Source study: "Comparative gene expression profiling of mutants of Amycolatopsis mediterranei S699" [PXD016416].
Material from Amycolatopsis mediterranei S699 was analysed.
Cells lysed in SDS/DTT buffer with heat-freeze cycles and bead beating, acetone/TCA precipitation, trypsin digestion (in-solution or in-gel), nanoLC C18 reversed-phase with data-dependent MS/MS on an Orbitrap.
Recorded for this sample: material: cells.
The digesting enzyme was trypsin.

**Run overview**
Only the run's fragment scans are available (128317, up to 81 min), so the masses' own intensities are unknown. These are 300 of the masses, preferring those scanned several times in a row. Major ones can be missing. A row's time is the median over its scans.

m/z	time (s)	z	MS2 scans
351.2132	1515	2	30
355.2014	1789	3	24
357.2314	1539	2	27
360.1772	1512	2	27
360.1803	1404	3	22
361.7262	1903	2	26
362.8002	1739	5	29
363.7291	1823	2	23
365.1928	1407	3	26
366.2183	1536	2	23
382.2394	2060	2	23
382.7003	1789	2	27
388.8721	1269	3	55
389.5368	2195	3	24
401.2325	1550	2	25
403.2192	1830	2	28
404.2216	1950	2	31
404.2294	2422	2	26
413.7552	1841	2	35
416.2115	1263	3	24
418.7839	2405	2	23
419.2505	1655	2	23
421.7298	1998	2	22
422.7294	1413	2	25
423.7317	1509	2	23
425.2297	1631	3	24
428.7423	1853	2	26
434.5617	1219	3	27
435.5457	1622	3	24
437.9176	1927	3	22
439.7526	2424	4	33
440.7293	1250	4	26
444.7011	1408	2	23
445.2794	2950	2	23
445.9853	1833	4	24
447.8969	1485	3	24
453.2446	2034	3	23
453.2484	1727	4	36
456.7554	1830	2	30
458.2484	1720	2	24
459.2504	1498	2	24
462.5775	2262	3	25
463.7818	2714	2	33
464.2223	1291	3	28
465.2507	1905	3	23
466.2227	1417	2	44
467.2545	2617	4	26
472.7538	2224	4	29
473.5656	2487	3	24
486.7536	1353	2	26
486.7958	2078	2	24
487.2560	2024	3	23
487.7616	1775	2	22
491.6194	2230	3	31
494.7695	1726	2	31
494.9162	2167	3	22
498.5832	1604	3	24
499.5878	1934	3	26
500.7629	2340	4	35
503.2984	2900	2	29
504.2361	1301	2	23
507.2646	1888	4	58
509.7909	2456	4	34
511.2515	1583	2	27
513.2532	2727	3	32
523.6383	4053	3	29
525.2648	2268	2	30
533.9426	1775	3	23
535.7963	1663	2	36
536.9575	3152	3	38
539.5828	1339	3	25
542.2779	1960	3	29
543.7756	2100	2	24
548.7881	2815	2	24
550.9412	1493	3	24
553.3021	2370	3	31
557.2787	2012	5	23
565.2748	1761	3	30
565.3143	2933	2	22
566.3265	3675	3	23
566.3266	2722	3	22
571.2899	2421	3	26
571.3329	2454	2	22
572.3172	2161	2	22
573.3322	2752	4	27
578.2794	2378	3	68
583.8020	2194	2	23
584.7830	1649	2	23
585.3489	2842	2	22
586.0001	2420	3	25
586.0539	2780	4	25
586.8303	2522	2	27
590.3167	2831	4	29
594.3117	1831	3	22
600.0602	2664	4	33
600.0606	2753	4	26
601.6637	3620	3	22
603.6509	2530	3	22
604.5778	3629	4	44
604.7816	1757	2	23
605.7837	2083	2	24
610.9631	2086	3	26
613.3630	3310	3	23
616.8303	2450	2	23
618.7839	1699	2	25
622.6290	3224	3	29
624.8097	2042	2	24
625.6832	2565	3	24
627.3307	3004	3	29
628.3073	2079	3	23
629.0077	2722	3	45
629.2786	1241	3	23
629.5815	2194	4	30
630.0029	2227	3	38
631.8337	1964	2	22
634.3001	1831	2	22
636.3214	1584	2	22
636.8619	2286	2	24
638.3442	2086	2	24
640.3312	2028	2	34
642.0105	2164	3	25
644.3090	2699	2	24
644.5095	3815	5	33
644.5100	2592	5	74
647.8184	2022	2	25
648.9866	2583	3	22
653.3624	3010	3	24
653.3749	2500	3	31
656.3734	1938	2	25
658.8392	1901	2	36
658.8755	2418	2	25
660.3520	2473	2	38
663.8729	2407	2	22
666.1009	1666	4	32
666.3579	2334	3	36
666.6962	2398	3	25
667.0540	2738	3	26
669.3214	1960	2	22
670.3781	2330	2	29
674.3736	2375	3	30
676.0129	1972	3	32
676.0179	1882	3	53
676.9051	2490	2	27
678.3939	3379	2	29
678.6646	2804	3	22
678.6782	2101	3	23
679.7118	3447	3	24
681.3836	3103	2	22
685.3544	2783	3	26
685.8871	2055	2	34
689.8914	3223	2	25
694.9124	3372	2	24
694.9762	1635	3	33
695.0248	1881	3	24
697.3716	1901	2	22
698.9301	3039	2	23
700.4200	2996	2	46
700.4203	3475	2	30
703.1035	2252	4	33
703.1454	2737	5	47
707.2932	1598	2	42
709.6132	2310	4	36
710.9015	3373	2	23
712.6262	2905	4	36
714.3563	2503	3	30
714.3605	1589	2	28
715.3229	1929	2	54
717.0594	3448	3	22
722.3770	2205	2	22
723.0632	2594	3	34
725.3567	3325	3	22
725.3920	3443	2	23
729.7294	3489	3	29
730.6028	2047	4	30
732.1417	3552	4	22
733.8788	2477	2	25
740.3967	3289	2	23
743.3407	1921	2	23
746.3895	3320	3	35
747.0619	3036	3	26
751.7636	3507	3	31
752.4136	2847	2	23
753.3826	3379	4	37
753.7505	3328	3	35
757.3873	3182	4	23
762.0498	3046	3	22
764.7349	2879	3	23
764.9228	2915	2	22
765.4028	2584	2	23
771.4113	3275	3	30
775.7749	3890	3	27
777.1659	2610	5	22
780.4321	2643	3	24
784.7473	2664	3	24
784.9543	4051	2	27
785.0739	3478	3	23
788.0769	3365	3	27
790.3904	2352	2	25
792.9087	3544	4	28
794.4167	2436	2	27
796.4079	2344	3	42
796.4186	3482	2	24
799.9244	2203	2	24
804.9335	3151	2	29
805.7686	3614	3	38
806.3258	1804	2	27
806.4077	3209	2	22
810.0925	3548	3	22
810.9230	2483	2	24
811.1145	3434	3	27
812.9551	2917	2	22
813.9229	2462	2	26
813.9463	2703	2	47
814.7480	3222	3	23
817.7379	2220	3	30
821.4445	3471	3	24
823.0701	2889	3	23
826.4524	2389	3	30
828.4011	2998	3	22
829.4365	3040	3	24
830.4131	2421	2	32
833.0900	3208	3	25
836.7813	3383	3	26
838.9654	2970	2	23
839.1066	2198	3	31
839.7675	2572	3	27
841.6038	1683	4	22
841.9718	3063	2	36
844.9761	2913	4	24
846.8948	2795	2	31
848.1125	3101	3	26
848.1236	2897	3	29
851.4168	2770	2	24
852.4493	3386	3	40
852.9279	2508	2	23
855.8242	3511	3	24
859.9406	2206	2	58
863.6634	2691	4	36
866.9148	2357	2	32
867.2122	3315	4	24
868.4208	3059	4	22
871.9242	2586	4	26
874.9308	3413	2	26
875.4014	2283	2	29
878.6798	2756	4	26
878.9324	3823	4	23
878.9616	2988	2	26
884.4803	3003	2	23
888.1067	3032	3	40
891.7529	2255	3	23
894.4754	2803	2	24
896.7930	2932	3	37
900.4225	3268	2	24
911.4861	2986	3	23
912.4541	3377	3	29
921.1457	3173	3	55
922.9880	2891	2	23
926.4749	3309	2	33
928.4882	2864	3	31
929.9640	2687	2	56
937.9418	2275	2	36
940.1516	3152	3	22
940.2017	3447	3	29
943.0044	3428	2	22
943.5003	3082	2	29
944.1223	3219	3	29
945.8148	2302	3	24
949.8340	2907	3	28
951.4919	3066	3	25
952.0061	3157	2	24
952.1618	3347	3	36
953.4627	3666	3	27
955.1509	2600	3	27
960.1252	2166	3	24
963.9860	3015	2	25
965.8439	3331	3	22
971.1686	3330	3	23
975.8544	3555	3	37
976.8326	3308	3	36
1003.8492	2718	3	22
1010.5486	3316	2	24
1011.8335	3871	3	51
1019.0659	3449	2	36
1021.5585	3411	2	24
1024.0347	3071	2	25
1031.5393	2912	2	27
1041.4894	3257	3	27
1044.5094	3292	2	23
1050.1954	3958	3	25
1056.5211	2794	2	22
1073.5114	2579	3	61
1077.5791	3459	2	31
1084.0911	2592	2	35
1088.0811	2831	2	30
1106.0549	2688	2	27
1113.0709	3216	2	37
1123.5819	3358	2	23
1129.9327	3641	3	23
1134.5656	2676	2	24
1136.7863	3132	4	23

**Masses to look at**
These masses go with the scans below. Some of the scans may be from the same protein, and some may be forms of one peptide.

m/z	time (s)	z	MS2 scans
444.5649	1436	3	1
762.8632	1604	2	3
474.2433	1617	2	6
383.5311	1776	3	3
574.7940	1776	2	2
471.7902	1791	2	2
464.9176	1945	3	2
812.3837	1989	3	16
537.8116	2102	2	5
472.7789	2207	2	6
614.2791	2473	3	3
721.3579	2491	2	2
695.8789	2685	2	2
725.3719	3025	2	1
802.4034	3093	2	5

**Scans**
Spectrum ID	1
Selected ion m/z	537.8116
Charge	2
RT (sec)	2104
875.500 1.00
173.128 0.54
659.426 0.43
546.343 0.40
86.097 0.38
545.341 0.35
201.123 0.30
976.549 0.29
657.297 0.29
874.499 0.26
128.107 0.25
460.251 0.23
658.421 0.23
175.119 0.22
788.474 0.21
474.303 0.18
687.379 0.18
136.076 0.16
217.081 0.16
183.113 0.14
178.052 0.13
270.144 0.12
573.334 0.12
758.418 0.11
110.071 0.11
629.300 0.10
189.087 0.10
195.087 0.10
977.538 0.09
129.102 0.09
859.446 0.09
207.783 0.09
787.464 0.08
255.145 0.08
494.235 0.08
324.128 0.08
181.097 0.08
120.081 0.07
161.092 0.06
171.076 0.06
Fragment ions:
175.119	y1 +R
474.303	y4 +TVV
545.341	y5 +A
658.421	y6 +L
787.464	y7 +E
874.499	y8 +S
201.123	b2 +VT
183.113	b2-H2O
270.144	b3-H2O
173.128	a2
86.097	imm(L/I)
Putative IDs:
  VTSELATVVR (0.99)
Protein: DUF445 domain-containing protein (RAM_02160, A0A9R0U5V5)
Another precursor seems to contribute: GHELGYPTANLSTPR [z=3] - b2 195.087, b3 324.128, y4 460.251, b5 494.235, y5 573.334, b6 657.297, y6 687.379, y7 758.418

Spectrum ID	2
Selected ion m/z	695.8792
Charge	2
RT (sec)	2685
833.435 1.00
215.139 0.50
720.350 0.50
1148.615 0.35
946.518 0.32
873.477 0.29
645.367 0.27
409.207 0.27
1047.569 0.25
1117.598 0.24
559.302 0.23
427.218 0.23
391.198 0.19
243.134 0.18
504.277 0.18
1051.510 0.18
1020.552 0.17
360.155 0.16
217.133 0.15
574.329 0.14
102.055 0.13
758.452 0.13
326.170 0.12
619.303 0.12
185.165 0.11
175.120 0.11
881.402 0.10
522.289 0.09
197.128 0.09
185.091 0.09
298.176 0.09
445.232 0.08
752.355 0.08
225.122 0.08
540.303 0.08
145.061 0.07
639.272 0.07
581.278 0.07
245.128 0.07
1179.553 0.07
Fragment ions:
175.120	y1 +R
504.277	y4 +TVE
619.303	y5 +D
720.350	y6 +T
833.435	y7 +I
946.518	y8 +I
1047.569	y9 +T
1148.615	y10 +T
243.134	b2 +EI
445.232	b4 +TT
225.122	b2-H2O
326.170	b3-H2O
427.218	b4-H2O
540.303	b5-H2O
102.055	a1
215.139	a2
Putative IDs:
  EITTIITDTVER (0.90)
Protein: DUF445 domain-containing protein (RAM_02160, A0A9R0U5V5)
Another precursor seems to contribute: IVQGLEIDDFSR [z=2] - y5 639.272, y6 752.355, y7 881.402, y9 1051.510

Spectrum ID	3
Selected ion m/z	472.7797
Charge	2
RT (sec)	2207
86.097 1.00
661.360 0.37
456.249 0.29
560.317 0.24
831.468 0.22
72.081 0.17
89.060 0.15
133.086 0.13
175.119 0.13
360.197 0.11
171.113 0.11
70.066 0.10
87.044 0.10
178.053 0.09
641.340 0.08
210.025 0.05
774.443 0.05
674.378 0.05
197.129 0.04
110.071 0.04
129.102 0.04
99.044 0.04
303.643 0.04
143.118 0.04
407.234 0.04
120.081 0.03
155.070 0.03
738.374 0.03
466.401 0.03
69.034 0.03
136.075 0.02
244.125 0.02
Fragment ions:
175.119	y1 +R
360.197	y3 +GQ
560.317	y5 +SL
661.360	y6 +T
774.443	y7 +L
831.468	y8 +G
171.113	b2 +LG
456.249	y4-NH3
407.234	y8-H2O²⁺
143.118	a2
86.097	imm(L/I)
Putative IDs:
  LGLTSLGQR (0.99)
Protein: DUF445 domain-containing protein (RAM_02160, A0A9R0U5V5)

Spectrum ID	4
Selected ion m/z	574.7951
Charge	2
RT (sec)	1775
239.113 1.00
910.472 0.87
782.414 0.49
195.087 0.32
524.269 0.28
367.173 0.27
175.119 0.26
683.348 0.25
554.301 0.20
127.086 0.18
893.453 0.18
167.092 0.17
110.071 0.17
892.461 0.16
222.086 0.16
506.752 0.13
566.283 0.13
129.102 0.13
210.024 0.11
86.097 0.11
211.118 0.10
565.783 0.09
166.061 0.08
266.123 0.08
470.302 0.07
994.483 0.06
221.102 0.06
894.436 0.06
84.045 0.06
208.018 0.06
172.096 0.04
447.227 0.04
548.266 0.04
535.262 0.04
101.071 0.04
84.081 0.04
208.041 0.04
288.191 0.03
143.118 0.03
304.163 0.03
Fragment ions:
175.119	y1 +R
304.163	y2 +E
554.301	y4 +HL
683.348	y5 +E
782.414	y6 +V
910.472	y7 +Q
524.269	y8²⁺ +H
239.113	b2 +TH
367.173	b3 +Q
892.461	y7-H2O
893.453	y7-NH3
447.227	y7-NH3²⁺
221.102	b2-H2O
211.118	a2
565.783	precursor-H2O²⁺
566.283	precursor-NH3²⁺
266.123	internal HQ
84.045	imm(E-H2O)
86.097	imm(L/I)
101.071	imm(Q)
110.071	imm(H)
Putative IDs:
  THQVEHLER (0.99)
Protein: SPOR domain-containing protein (RAM_06045, A0A9R0U6K1)

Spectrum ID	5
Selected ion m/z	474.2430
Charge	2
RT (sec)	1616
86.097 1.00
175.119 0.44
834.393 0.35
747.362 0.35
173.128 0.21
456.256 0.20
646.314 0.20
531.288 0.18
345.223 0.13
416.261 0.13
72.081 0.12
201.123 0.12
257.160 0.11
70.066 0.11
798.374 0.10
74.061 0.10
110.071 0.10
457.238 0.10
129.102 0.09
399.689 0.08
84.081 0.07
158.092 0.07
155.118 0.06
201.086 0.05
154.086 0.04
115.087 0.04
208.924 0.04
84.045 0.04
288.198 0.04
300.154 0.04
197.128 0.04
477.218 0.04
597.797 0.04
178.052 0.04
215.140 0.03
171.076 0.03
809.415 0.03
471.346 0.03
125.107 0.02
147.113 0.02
Fragment ions:
175.119	y1 +R
416.261	y3 +QL
531.288	y4 +D
646.314	y5 +D
747.362	y6 +T
834.393	y7 +S
201.123	b2 +LS
158.092	y1-NH3
173.128	a2
74.061	imm(T)
84.045	imm(Q-NH3)
86.097	imm(L/I)
Putative IDs:
  LSTDDQLR (0.99)
Protein: DUF445 domain-containing protein (RAM_02160, A0A9R0U5V5)

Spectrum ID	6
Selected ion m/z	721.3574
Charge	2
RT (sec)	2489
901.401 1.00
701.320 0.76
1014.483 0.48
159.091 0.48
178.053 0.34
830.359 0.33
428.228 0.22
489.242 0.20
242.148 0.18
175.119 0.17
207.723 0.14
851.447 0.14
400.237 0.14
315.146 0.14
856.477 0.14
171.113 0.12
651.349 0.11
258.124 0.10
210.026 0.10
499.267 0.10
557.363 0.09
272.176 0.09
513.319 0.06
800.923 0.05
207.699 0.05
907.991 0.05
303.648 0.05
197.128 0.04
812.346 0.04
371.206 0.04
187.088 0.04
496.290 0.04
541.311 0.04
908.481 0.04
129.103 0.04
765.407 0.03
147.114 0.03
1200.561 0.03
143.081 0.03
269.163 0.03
Fragment ions:
175.119	y1 +R
489.242	y4 +NAE
701.320	y6 +PD
830.359	y7 +E
901.401	y8 +A
1014.483	y9 +L
1200.561	y10 +W
171.113	b2 +LG
242.148	b3 +A
428.228	b4 +W
541.311	b5 +L
812.346	y7-H2O
513.319	a5
258.124	internal AW
315.146	internal GAW
371.206	internal AWL
159.091	imm(W)
Putative IDs:
  LGAWLAEPDNAER (0.99)
Protein: DUF445 domain-containing protein (RAM_02160, A0A9R0U5V5)

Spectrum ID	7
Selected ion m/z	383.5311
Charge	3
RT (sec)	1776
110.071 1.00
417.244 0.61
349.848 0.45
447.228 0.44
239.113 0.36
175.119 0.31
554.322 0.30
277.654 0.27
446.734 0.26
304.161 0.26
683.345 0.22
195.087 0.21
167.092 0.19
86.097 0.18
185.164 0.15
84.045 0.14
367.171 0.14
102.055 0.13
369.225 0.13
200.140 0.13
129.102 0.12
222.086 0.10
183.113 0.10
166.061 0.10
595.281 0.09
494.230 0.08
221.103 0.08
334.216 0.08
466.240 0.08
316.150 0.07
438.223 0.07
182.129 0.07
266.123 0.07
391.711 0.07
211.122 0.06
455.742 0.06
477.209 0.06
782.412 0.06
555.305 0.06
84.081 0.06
Same neutral mass as scan 4, at another charge and at about the same time. Shared peaks include scan 4's b2, b3, y1, y2, y5 and y6.
Fragment ions:
175.119	y1 +R
304.161	y2 +E
417.244	y3 +L
277.654	y4²⁺ +H
683.345	y5 +E
782.412	y6 +V
391.711	y6²⁺
455.742	y7²⁺ +Q
349.848	y8³⁺ +H
239.113	b2 +TH
367.171	b3 +Q
466.240	b4 +V
595.281	b5 +E
446.734	y7-H2O²⁺
447.228	y7-NH3²⁺
221.103	b2-H2O
211.122	a2
266.123	internal HQ
84.045	imm(E-H2O)
86.097	imm(L/I)
102.055	imm(E)
110.071	imm(H)
Putative IDs:
  THQVEHLER (0.99)
Protein: SPOR domain-containing protein (RAM_06045, A0A9R0U6K1)

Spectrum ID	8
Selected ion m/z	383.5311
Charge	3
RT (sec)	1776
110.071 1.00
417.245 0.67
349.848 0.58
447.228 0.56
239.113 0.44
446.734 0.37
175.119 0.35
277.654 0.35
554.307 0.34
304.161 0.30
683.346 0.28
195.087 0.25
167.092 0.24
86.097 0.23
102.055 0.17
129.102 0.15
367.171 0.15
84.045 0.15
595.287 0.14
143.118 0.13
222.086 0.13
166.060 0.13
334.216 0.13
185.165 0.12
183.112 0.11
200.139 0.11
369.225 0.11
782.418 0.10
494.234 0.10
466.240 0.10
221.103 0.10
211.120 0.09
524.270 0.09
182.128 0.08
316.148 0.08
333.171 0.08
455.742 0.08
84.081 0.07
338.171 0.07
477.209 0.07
The same precursor as scan 7 and at about the same time. Recurring here: scan 7's y1, y2, y3, y4²⁺, y5, y6, y7²⁺ and y8³⁺.
Fragment ions:
175.119	y1 +R
304.161	y2 +E
417.245	y3 +L
554.307	y4 +H
277.654	y4²⁺
683.346	y5 +E
782.418	y6 +V
455.742	y7²⁺ +Q
524.270	y8²⁺ +H
349.848	y8³⁺
239.113	b2 +TH
367.171	b3 +Q
466.240	b4 +V
595.287	b5 +E
333.171	y5-H2O²⁺
446.734	y7-H2O²⁺
447.228	y7-NH3²⁺
221.103	b2-H2O
211.120	a2
494.234	internal HQVE
84.045	imm(E-H2O)
86.097	imm(L/I)
102.055	imm(E)
110.071	imm(H)
Putative IDs:
  THQVEHLER (0.99)
Protein: SPOR domain-containing protein (RAM_06045, A0A9R0U6K1)

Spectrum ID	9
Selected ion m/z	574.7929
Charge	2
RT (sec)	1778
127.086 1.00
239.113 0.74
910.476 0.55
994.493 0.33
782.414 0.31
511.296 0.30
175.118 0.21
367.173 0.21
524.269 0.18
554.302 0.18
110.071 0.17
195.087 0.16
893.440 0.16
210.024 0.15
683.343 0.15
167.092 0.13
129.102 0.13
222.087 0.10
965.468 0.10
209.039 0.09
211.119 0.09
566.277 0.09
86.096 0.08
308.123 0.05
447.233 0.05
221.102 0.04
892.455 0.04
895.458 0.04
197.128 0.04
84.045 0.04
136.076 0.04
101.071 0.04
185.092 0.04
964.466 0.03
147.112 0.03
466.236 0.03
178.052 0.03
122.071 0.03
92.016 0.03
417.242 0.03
Same neutral mass as scan 7, at another charge and at about the same time. Recurring here: scan 7's b2, b3, b4, y1, y3, y5 and y6.
Fragment ions:
175.118	y1 +R
417.242	y3 +LE
554.302	y4 +H
683.343	y5 +E
782.414	y6 +V
910.476	y7 +Q
524.269	y8²⁺ +H
239.113	b2 +TH
367.173	b3 +Q
466.236	b4 +V
892.455	y7-H2O
893.440	y7-NH3
447.233	y7-NH3²⁺
221.102	b2-H2O
211.119	a2
566.277	precursor-NH3²⁺
84.045	imm(E-H2O)
86.096	imm(L/I)
101.071	imm(Q)
110.071	imm(H)
Putative IDs:
  THQVEHLER (0.99)
Protein: SPOR domain-containing protein (RAM_06045, A0A9R0U6K1)

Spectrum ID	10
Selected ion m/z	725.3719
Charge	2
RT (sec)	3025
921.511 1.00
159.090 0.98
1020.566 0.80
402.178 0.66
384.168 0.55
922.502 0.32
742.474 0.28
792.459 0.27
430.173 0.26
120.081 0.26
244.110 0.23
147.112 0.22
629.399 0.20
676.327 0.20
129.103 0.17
Fragment ions:
147.112	y1 +K
792.459	y8
921.511	y9 +E
1020.566	y10 +V
430.173	b4
129.103	y1-H2O
402.178	a4
159.090	imm(W)
Putative IDs:
  ADGWVEGAAAYLVK (0.90)
Protein: DUF445 domain-containing protein (RAM_02160, A0A9R0U5V5)

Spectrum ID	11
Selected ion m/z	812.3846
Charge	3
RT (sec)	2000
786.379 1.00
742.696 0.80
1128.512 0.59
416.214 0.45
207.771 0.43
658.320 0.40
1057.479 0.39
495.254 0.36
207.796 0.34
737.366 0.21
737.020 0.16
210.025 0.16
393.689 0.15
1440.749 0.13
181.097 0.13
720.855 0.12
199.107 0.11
Fragment ions: nothing assigned
Putative IDs: no reliable match

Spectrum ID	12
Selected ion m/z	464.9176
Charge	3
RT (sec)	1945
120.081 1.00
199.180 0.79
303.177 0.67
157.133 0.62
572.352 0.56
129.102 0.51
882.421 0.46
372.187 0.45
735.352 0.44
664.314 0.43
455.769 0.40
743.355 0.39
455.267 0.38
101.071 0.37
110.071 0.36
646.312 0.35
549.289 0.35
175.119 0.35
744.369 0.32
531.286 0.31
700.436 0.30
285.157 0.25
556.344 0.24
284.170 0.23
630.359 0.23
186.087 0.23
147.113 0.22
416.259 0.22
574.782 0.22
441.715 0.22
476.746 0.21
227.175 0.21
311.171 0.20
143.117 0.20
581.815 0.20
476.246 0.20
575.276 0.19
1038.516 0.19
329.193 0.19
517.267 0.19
Fragment ions:
147.113	y1 +K
284.170	y2 +H
549.289	y5 +GAH
664.314	y6 +D
735.352	y7 +A
882.421	y8 +F
441.715	y8²⁺
1038.516	y10 +GV
227.175	b2 +IL
129.102	y1-H2O
574.782	y11-H2O²⁺
575.276	y11-NH3²⁺
199.180	a2
186.087	internal QG
285.157	internal QGV
101.071	imm(Q)
110.071	imm(H)
120.081	imm(F)
Putative IDs:
  ILQGVFADGAHHK (0.99)
Protein: DUF445 domain-containing protein (RAM_02160, A0A9R0U5V5)

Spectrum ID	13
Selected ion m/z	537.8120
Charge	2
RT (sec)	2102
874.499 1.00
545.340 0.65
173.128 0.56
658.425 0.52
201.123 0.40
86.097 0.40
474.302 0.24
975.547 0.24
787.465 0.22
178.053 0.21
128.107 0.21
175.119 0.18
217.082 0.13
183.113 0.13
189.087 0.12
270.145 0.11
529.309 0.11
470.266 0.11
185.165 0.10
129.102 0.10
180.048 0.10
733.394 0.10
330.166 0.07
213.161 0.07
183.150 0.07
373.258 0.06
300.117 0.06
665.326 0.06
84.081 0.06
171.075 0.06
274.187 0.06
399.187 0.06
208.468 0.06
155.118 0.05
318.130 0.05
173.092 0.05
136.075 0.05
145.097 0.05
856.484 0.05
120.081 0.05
The same precursor as scan 1 and at about the same time. Shared peaks include that scan's b2, y1, y4, y5, y6, y7 and y8.
Fragment ions:
175.119	y1 +R
274.187	y2 +V
373.258	y3 +V
474.302	y4 +T
545.340	y5 +A
658.425	y6 +L
787.465	y7 +E
874.499	y8 +S
975.547	y9 +T
201.123	b2 +VT
856.484	y8-H2O
183.113	b2-H2O
270.145	b3-H2O
399.187	b4-H2O
173.128	a2
145.097	internal AT-CO
171.075	internal TS-H2O
173.092	internal AT
189.087	internal TS
217.082	internal SE
300.117	internal TSE-H2O
318.130	internal TSE
330.166	internal SEL
86.097	imm(L/I)
Putative IDs:
  VTSELATVVR (0.99)
Protein: DUF445 domain-containing protein (RAM_02160, A0A9R0U5V5)

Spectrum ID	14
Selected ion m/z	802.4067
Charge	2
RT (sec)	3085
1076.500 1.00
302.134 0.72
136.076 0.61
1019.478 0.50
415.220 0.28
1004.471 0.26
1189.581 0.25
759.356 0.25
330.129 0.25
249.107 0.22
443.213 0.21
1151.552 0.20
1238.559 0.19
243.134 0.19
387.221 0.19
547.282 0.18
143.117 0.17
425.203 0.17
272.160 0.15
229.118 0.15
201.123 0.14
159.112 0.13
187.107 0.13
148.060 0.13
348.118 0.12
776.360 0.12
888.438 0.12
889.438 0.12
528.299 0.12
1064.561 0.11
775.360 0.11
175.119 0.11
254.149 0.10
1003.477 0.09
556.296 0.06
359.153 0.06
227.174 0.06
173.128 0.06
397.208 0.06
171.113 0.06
Fragment ions:
175.119	y1 +R
547.282	y5
759.356	y7 +PD
1019.478	y9 +PY
1076.500	y10 +G
1189.581	y11 +L
187.107	b2 +SV
302.134	b3 +D
415.220	b4 +L
528.299	b5 +L
397.208	b4-H2O
159.112	a2
387.221	a4
143.117	internal LG-CO
171.113	internal LG
201.123	internal DL-CO
227.174	internal LL
229.118	internal DL
136.076	imm(Y)
Putative IDs:
  SVDLLGPYPDEATAR (0.90)
Protein: SPOR domain-containing protein (RAM_06045, A0A9R0U6K1)

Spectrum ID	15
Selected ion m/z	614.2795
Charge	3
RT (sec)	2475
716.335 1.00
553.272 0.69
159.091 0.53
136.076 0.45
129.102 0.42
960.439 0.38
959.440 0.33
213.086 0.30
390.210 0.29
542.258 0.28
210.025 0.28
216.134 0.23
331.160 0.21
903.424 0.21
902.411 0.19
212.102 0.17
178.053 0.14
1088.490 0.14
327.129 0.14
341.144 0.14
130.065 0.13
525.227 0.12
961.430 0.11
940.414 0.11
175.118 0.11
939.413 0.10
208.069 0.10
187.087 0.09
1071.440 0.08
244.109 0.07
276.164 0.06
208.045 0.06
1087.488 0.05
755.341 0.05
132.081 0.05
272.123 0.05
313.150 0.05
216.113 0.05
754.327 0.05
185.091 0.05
Fragment ions:
175.118	y1 +R
276.164	y2 +T
390.210	y3 +N
553.272	y4 +Y
716.335	y5 +Y
902.411	y6 +W
959.440	y7 +G
1087.488	y8 +Q
216.134	b2 +SK
331.160	b3 +D
542.258	b5 +PN
754.327	b7 +PD
939.413	b9 +QG
313.150	b3-H2O
525.227	b5-NH3
185.091	internal DP-CO
212.102	internal PN
213.086	internal DP
216.113	internal GW-CO
244.109	internal GW
327.129	internal DPN
341.144	internal PDQ
136.076	imm(Y)
159.091	imm(W)
940.414	b9 13C
960.439	y7 13C
Putative IDs:
  SKDPNPDQGWYYNTR (0.99)
Protein: SPOR domain-containing protein (RAM_06045, A0A9R0U6K1)

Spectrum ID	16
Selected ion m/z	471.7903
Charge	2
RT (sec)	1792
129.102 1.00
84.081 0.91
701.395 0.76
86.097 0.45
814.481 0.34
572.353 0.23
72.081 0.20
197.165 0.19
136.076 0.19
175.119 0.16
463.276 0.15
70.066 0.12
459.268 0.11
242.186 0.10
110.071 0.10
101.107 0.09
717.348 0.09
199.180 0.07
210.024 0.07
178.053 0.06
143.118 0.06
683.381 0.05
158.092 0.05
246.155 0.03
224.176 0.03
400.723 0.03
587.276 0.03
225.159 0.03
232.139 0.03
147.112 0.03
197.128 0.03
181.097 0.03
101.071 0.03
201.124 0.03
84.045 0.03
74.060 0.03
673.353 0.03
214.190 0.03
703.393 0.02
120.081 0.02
Fragment ions:
175.119	y1 +R
232.139	y2 +G
459.268	y4 +QV
572.353	y5 +L
701.395	y6 +E
814.481	y7 +I
242.186	b2 +KI
158.092	y1-NH3
683.381	y6-H2O
224.176	b2-H2O
225.159	b2-NH3
101.107	a1
214.190	a2
463.276	precursor-NH3²⁺
72.081	imm(V)
84.045	imm(E-H2O)
84.081	imm(K-NH3)
86.097	imm(L/I)
101.071	imm(Q)
Putative IDs:
  KIELQVGR (0.99)
Protein: DUF445 domain-containing protein (RAM_02160, A0A9R0U5V5)

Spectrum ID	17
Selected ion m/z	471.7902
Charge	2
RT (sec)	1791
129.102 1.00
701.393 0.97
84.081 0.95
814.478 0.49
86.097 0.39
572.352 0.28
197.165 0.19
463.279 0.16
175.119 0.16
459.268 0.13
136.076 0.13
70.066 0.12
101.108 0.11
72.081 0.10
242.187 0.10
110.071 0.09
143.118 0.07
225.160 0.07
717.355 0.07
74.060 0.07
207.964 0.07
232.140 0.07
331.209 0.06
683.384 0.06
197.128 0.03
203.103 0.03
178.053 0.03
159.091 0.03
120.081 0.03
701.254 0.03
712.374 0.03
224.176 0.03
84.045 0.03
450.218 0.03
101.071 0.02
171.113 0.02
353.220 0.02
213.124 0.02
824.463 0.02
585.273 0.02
Same precursor as scan 16 and at about the same time. Shared peaks include that scan's b2, y1, y2, y4, y5, y6 and y7.
Fragment ions:
175.119	y1 +R
232.140	y2 +G
331.209	y3 +V
459.268	y4 +Q
572.352	y5 +L
701.393	y6 +E
814.478	y7 +I
242.187	b2 +KI
683.384	y6-H2O
224.176	b2-H2O
225.160	b2-NH3
353.220	b3-H2O
101.108	a1
463.279	precursor-NH3²⁺
72.081	imm(V)
84.045	imm(E-H2O)
84.081	imm(K-NH3)
86.097	imm(L/I)
101.071	imm(Q)
Putative IDs:
  KIELQVGR (0.99)
Protein: DUF445 domain-containing protein (RAM_02160, A0A9R0U5V5)

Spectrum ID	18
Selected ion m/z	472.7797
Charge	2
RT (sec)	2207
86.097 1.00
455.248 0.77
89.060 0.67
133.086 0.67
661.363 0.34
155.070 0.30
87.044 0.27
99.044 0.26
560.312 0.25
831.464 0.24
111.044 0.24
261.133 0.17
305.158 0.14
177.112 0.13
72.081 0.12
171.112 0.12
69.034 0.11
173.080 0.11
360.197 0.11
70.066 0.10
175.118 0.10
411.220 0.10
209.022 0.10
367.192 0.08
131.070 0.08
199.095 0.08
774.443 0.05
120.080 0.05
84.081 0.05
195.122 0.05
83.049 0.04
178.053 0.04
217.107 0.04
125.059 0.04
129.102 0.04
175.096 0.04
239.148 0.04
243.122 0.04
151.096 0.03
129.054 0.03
The same precursor as scan 3 and at about the same time. Recurring here: that scan's b2, y1, y3, y5, y6, y7 and y8.
Fragment ions:
175.118	y1 +R
360.197	y3 +GQ
560.312	y5 +SL
661.363	y6 +T
774.443	y7 +L
831.464	y8 +G
171.112	b2 +LG
86.097	imm(L/I)
Putative IDs:
  LGLTSLGQR (0.99)
Protein: DUF445 domain-containing protein (RAM_02160, A0A9R0U5V5)

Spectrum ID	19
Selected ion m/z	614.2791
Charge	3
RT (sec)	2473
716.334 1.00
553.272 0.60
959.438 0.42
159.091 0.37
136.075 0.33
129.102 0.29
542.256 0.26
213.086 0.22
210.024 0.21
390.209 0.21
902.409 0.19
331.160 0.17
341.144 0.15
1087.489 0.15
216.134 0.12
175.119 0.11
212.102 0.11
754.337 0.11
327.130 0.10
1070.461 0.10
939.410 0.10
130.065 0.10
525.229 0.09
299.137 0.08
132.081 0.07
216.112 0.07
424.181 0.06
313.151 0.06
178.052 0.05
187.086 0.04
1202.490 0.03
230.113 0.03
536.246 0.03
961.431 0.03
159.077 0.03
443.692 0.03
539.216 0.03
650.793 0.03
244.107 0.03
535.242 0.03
The same precursor as scan 15 and at about the same time. Shared peaks include that scan's b9, y1, y3, y4, y5, y6, y7 and y8.
Fragment ions:
175.119	y1 +R
390.209	y3 +NT
553.272	y4 +Y
716.334	y5 +Y
902.409	y6 +W
959.438	y7 +G
1087.489	y8 +Q
216.134	b2 +SK
331.160	b3 +D
542.256	b5 +PN
754.337	b7 +PD
939.410	b9 +QG
536.246	y4-NH3
1070.461	y8-NH3
535.242	y8-H2O²⁺
313.151	b3-H2O
525.229	b5-NH3
212.102	internal PN
213.086	internal DP
216.112	internal GW-CO
244.107	internal GW
327.130	internal DPN
341.144	internal PDQ
424.181	internal DPNP
136.075	imm(Y)
159.091	imm(W)
Putative IDs:
  SKDPNPDQGWYYNTR (0.99)
Protein: SPOR domain-containing protein (RAM_06045, A0A9R0U6K1)

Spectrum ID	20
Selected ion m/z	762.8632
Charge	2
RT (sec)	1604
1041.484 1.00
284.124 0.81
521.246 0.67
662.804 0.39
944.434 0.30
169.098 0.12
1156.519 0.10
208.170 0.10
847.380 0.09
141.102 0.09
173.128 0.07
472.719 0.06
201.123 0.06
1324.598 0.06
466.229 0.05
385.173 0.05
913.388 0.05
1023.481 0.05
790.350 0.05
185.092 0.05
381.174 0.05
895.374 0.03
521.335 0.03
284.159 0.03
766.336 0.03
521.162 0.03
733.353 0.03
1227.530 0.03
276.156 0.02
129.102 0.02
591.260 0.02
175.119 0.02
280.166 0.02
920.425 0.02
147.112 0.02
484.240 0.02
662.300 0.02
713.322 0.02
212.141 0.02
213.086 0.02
Fragment ions:
147.112	y1 +K
276.156	y2 +E
591.260	y5 +GEE
662.300	y6 +A
790.350	y8 +GA
847.380	y9 +G
944.434	y10 +P
472.719	y10²⁺
1041.484	y11 +P
521.246	y11²⁺
1156.519	y12 +D
1324.598	y14 +PA
662.804	y14²⁺
713.322	y15²⁺ +T
201.123	b2 +VT
484.240	b5 +PAD
129.102	y1-H2O
1023.481	y11-H2O
280.166	b3-H2O
466.229	b5-H2O
173.128	a2
141.102	internal PA-CO
169.098	internal PA
185.092	internal DP-CO
213.086	internal DP
284.124	internal PAD
381.174	internal PADP
385.173	internal TPAD
Putative IDs:
  VTPADPPGGAAGEEEK (0.99)
Protein: DUF445 domain-containing protein (RAM_02160, A0A9R0U5V5)

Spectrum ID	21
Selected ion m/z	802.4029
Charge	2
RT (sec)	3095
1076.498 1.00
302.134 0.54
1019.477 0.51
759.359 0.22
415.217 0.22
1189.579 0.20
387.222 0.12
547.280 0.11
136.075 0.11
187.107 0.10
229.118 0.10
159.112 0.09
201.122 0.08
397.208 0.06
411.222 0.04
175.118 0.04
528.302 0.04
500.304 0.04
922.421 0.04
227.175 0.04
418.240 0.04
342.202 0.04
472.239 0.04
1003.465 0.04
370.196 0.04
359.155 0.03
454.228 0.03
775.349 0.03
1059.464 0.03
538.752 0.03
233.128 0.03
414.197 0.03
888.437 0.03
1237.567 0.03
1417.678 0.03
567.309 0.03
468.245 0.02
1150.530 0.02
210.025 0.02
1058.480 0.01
The same precursor as scan 14 and at about the same time. Shared peaks include that scan's b4, b5, y1, y5, y7, y9, y10 and y11.
Fragment ions:
175.118	y1 +R
418.240	y4 +ATA
547.280	y5 +E
759.359	y7 +PD
922.421	y8 +Y
1019.477	y9 +P
1076.498	y10 +G
538.752	y10²⁺
1189.579	y11 +L
187.107	b2 +SV
302.134	b3 +D
415.217	b4 +L
528.302	b5 +L
1058.480	y10-H2O
1059.464	y10-NH3
397.208	b4-H2O
567.309	b6-H2O
159.112	a2
387.222	a4
500.304	a5
201.122	internal DL-CO
227.175	internal LL
229.118	internal DL
342.202	internal DLL
136.075	imm(Y)
Putative IDs:
  SVDLLGPYPDEATAR (0.99)
Protein: SPOR domain-containing protein (RAM_06045, A0A9R0U6K1)

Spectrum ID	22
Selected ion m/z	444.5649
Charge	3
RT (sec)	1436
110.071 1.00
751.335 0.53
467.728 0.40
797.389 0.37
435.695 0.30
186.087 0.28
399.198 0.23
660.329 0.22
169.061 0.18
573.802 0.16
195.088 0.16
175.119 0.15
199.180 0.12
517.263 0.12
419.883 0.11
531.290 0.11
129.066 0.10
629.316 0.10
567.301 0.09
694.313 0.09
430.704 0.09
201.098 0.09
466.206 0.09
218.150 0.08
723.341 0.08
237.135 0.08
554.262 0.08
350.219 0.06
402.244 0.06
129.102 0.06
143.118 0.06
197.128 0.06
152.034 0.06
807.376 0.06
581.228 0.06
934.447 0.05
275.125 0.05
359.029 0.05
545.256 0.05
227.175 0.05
Fragment ions:
175.119	y1 +R
402.244	y3 +VQ
531.290	y4 +E
660.329	y5 +E
797.389	y6 +H
399.198	y6²⁺
934.447	y7 +H
467.728	y7²⁺
517.263	y8²⁺ +V
573.802	y9²⁺ +L
186.087	b2 +GQ
629.316	y10-NH3²⁺
169.061	b2-NH3
237.135	internal VH
275.125	internal HH
350.219	internal LVH
110.071	imm(H)
Putative IDs:
  GQLVHHEEVQR (0.99)
Protein: DUF445 domain-containing protein (RAM_02160, A0A9R0U5V5)

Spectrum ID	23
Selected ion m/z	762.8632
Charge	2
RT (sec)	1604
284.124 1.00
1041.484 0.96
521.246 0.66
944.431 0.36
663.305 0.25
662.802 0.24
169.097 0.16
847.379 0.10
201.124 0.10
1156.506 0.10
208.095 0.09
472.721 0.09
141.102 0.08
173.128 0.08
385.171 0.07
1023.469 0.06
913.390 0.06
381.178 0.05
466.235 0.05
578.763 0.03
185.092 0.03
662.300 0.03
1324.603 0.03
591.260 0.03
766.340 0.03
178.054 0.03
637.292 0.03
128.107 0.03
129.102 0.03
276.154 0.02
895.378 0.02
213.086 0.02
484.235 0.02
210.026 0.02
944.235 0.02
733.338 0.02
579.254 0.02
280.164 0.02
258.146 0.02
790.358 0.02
Same precursor as scan 20 and at about the same time. The peaks in common include scan 20's y9, y10, y10²⁺, y11, y11²⁺, y12, y14 and y14²⁺.
Fragment ions:
276.154	y2 +EK
591.260	y5 +GEE
662.300	y6 +A
733.338	y7 +A
790.358	y8 +G
847.379	y9 +G
944.431	y10 +P
472.721	y10²⁺
1041.484	y11 +P
521.246	y11²⁺
1156.506	y12 +D
578.763	y12²⁺
1324.603	y14 +PA
662.802	y14²⁺
201.124	b2 +VT
484.235	b5 +PAD
129.102	y1-H2O
258.146	y2-H2O
1023.469	y11-H2O
280.164	b3-H2O
466.235	b5-H2O
173.128	a2
141.102	internal PA-CO
169.097	internal PA
185.092	internal DP-CO
213.086	internal DP
284.124	internal PAD
381.178	internal PADP
385.171	internal TPAD
663.305	y14²⁺ 13C
Putative IDs:
  VTPADPPGGAAGEEEK (0.99)
Protein: DUF445 domain-containing protein (RAM_02160, A0A9R0U5V5)

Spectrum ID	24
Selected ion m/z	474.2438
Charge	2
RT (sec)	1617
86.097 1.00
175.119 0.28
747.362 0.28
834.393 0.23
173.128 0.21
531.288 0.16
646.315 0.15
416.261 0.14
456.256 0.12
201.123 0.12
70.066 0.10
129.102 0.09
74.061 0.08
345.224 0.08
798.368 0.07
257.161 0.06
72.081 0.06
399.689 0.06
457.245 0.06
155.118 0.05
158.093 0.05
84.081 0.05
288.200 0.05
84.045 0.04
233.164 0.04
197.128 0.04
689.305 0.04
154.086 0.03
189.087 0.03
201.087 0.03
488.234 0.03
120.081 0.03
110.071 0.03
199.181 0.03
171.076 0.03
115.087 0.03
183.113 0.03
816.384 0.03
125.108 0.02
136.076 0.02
The same precursor as scan 5 and at about the same time. Shared peaks include that scan's b2, y1, y3, y4, y5, y6 and y7.
Fragment ions:
175.119	y1 +R
288.200	y2 +L
416.261	y3 +Q
531.288	y4 +D
646.315	y5 +D
747.362	y6 +T
834.393	y7 +S
201.123	b2 +LS
158.093	y1-NH3
816.384	y7-H2O
183.113	b2-H2O
173.128	a2
171.076	internal ST-H2O
189.087	internal ST
74.061	imm(T)
84.045	imm(Q-NH3)
86.097	imm(L/I)
Putative IDs:
  LSTDDQLR (0.99)
Protein: DUF445 domain-containing protein (RAM_02160, A0A9R0U5V5)

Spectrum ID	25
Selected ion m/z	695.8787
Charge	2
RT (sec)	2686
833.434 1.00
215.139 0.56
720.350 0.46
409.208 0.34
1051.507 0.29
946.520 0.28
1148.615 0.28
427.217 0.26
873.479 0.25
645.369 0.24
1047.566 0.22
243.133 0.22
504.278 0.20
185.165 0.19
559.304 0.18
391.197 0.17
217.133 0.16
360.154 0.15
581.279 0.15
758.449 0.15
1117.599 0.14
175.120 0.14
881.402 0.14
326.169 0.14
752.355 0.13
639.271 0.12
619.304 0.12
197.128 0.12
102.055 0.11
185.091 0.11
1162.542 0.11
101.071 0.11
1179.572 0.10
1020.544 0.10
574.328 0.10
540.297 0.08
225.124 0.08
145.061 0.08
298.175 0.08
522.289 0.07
The same precursor as scan 2 and at about the same time. Recurring here: that scan's y1, y4, y5, y6, y7, y8, y9 and y10.
Fragment ions:
175.120	y1 +R
504.278	y4 +TVE
619.304	y5 +D
720.350	y6 +T
833.434	y7 +I
946.520	y8 +I
1047.566	y9 +T
1148.615	y10 +T
243.133	b2 +EI
225.124	b2-H2O
326.169	b3-H2O
427.217	b4-H2O
540.297	b5-H2O
102.055	a1
215.139	a2
Putative IDs:
  EITTIITDTVER (0.99)
Protein: DUF445 domain-containing protein (RAM_02160, A0A9R0U5V5)
Another precursor seems to contribute: IVQGLEIDDFSR [z=2] - y5 639.271, y6 752.355, y7 881.402, y9 1051.507

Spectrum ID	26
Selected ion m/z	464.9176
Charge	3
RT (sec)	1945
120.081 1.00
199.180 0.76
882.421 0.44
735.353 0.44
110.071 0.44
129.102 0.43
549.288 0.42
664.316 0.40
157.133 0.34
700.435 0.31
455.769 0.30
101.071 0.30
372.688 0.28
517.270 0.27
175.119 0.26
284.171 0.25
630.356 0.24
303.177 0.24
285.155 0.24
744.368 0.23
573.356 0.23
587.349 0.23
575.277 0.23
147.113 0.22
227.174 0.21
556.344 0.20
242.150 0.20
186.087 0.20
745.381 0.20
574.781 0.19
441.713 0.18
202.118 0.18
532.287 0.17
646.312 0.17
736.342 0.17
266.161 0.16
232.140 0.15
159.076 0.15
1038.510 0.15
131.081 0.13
The same precursor as scan 12 and at about the same time. Recurring here: that scan's y1, y2, y5, y6, y7, y8, y8²⁺ and y10.
Fragment ions:
147.113	y1 +K
284.171	y2 +H
549.288	y5 +GAH
664.316	y6 +D
735.353	y7 +A
882.421	y8 +F
441.713	y8²⁺
1038.510	y10 +GV
227.174	b2 +IL
129.102	y1-H2O
266.161	y2-H2O
574.781	y11-H2O²⁺
575.277	y11-NH3²⁺
199.180	a2
186.087	internal QG
242.150	internal LQ
285.155	internal QGV
101.071	imm(Q)
110.071	imm(H)
120.081	imm(F)
Putative IDs:
  ILQGVFADGAHHK (0.99)
Protein: DUF445 domain-containing protein (RAM_02160, A0A9R0U5V5)

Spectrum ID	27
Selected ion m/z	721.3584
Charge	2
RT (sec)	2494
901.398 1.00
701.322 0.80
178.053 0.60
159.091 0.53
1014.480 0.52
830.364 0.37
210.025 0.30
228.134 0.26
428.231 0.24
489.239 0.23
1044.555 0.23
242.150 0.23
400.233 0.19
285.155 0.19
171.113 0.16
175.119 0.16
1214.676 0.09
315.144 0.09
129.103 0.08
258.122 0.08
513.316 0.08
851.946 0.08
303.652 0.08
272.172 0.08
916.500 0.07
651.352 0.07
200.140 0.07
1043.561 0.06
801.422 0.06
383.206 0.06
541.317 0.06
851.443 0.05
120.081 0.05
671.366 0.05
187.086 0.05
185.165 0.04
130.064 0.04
Same precursor as scan 6 and at about the same time. The peaks in common include scan 6's b4, b5, y1, y4, y6, y7, y8 and y9.
Fragment ions:
175.119	y1 +R
489.239	y4 +NAE
701.322	y6 +PD
830.364	y7 +E
901.398	y8 +A
1014.480	y9 +L
171.113	b2 +LG
242.150	b3 +A
428.231	b4 +W
541.317	b5 +L
400.233	a4
513.316	a5
258.122	internal AW
315.144	internal GAW
159.091	imm(W)
Putative IDs:
  LGAWLAEPDNAER (0.99)
Protein: DUF445 domain-containing protein (RAM_02160, A0A9R0U5V5)

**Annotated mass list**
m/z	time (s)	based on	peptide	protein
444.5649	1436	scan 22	GQLVHHEEVQR	DUF445 domain-containing protein (A0A9R0U5V5)
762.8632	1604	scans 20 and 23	VTPADPPGGAAGEEEK	DUF445 domain-containing protein (A0A9R0U5V5)
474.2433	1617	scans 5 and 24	LSTDDQLR	DUF445 domain-containing protein (A0A9R0U5V5)
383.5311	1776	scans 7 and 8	THQVEHLER	SPOR domain-containing protein (A0A9R0U6K1)
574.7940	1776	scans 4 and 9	THQVEHLER	SPOR domain-containing protein (A0A9R0U6K1)
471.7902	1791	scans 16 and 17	KIELQVGR	DUF445 domain-containing protein (A0A9R0U5V5)
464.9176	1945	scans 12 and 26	ILQGVFADGAHHK	DUF445 domain-containing protein (A0A9R0U5V5)
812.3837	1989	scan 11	unknown	-
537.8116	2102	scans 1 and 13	VTSELATVVR	DUF445 domain-containing protein (A0A9R0U5V5)
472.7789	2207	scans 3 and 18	LGLTSLGQR	DUF445 domain-containing protein (A0A9R0U5V5)
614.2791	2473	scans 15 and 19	SKDPNPDQGWYYNTR	SPOR domain-containing protein (A0A9R0U6K1)
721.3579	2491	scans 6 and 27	LGAWLAEPDNAER	DUF445 domain-containing protein (A0A9R0U5V5)
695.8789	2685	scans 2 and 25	EITTIITDTVER	DUF445 domain-containing protein (A0A9R0U5V5)
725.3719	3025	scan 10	ADGWVEGAAAYLVK	DUF445 domain-containing protein (A0A9R0U5V5)
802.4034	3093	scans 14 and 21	SVDLLGPYPDEATAR	SPOR domain-containing protein (A0A9R0U6K1)

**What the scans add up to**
- Scans 1, 2, 3, 5, 6, 10, 12, 13, 16, 17, 18, 20, 22, 23, 24, 25, 26 and 27: 10 peptides of DUF445 domain-containing protein (RAM_02160, A0A9R0U5V5). These scans cover residues 9-24, 138-160, 195-207, 300-310, 340-356, 359-372, 377-388 and 397-404 of its 432 residues.
- Scans 4, 7, 8, 9, 14, 15, 19 and 21: 3 peptides of SPOR domain-containing protein (RAM_06045, A0A9R0U6K1). These scans cover residues 2-25 and 28-42 of its 61 residues.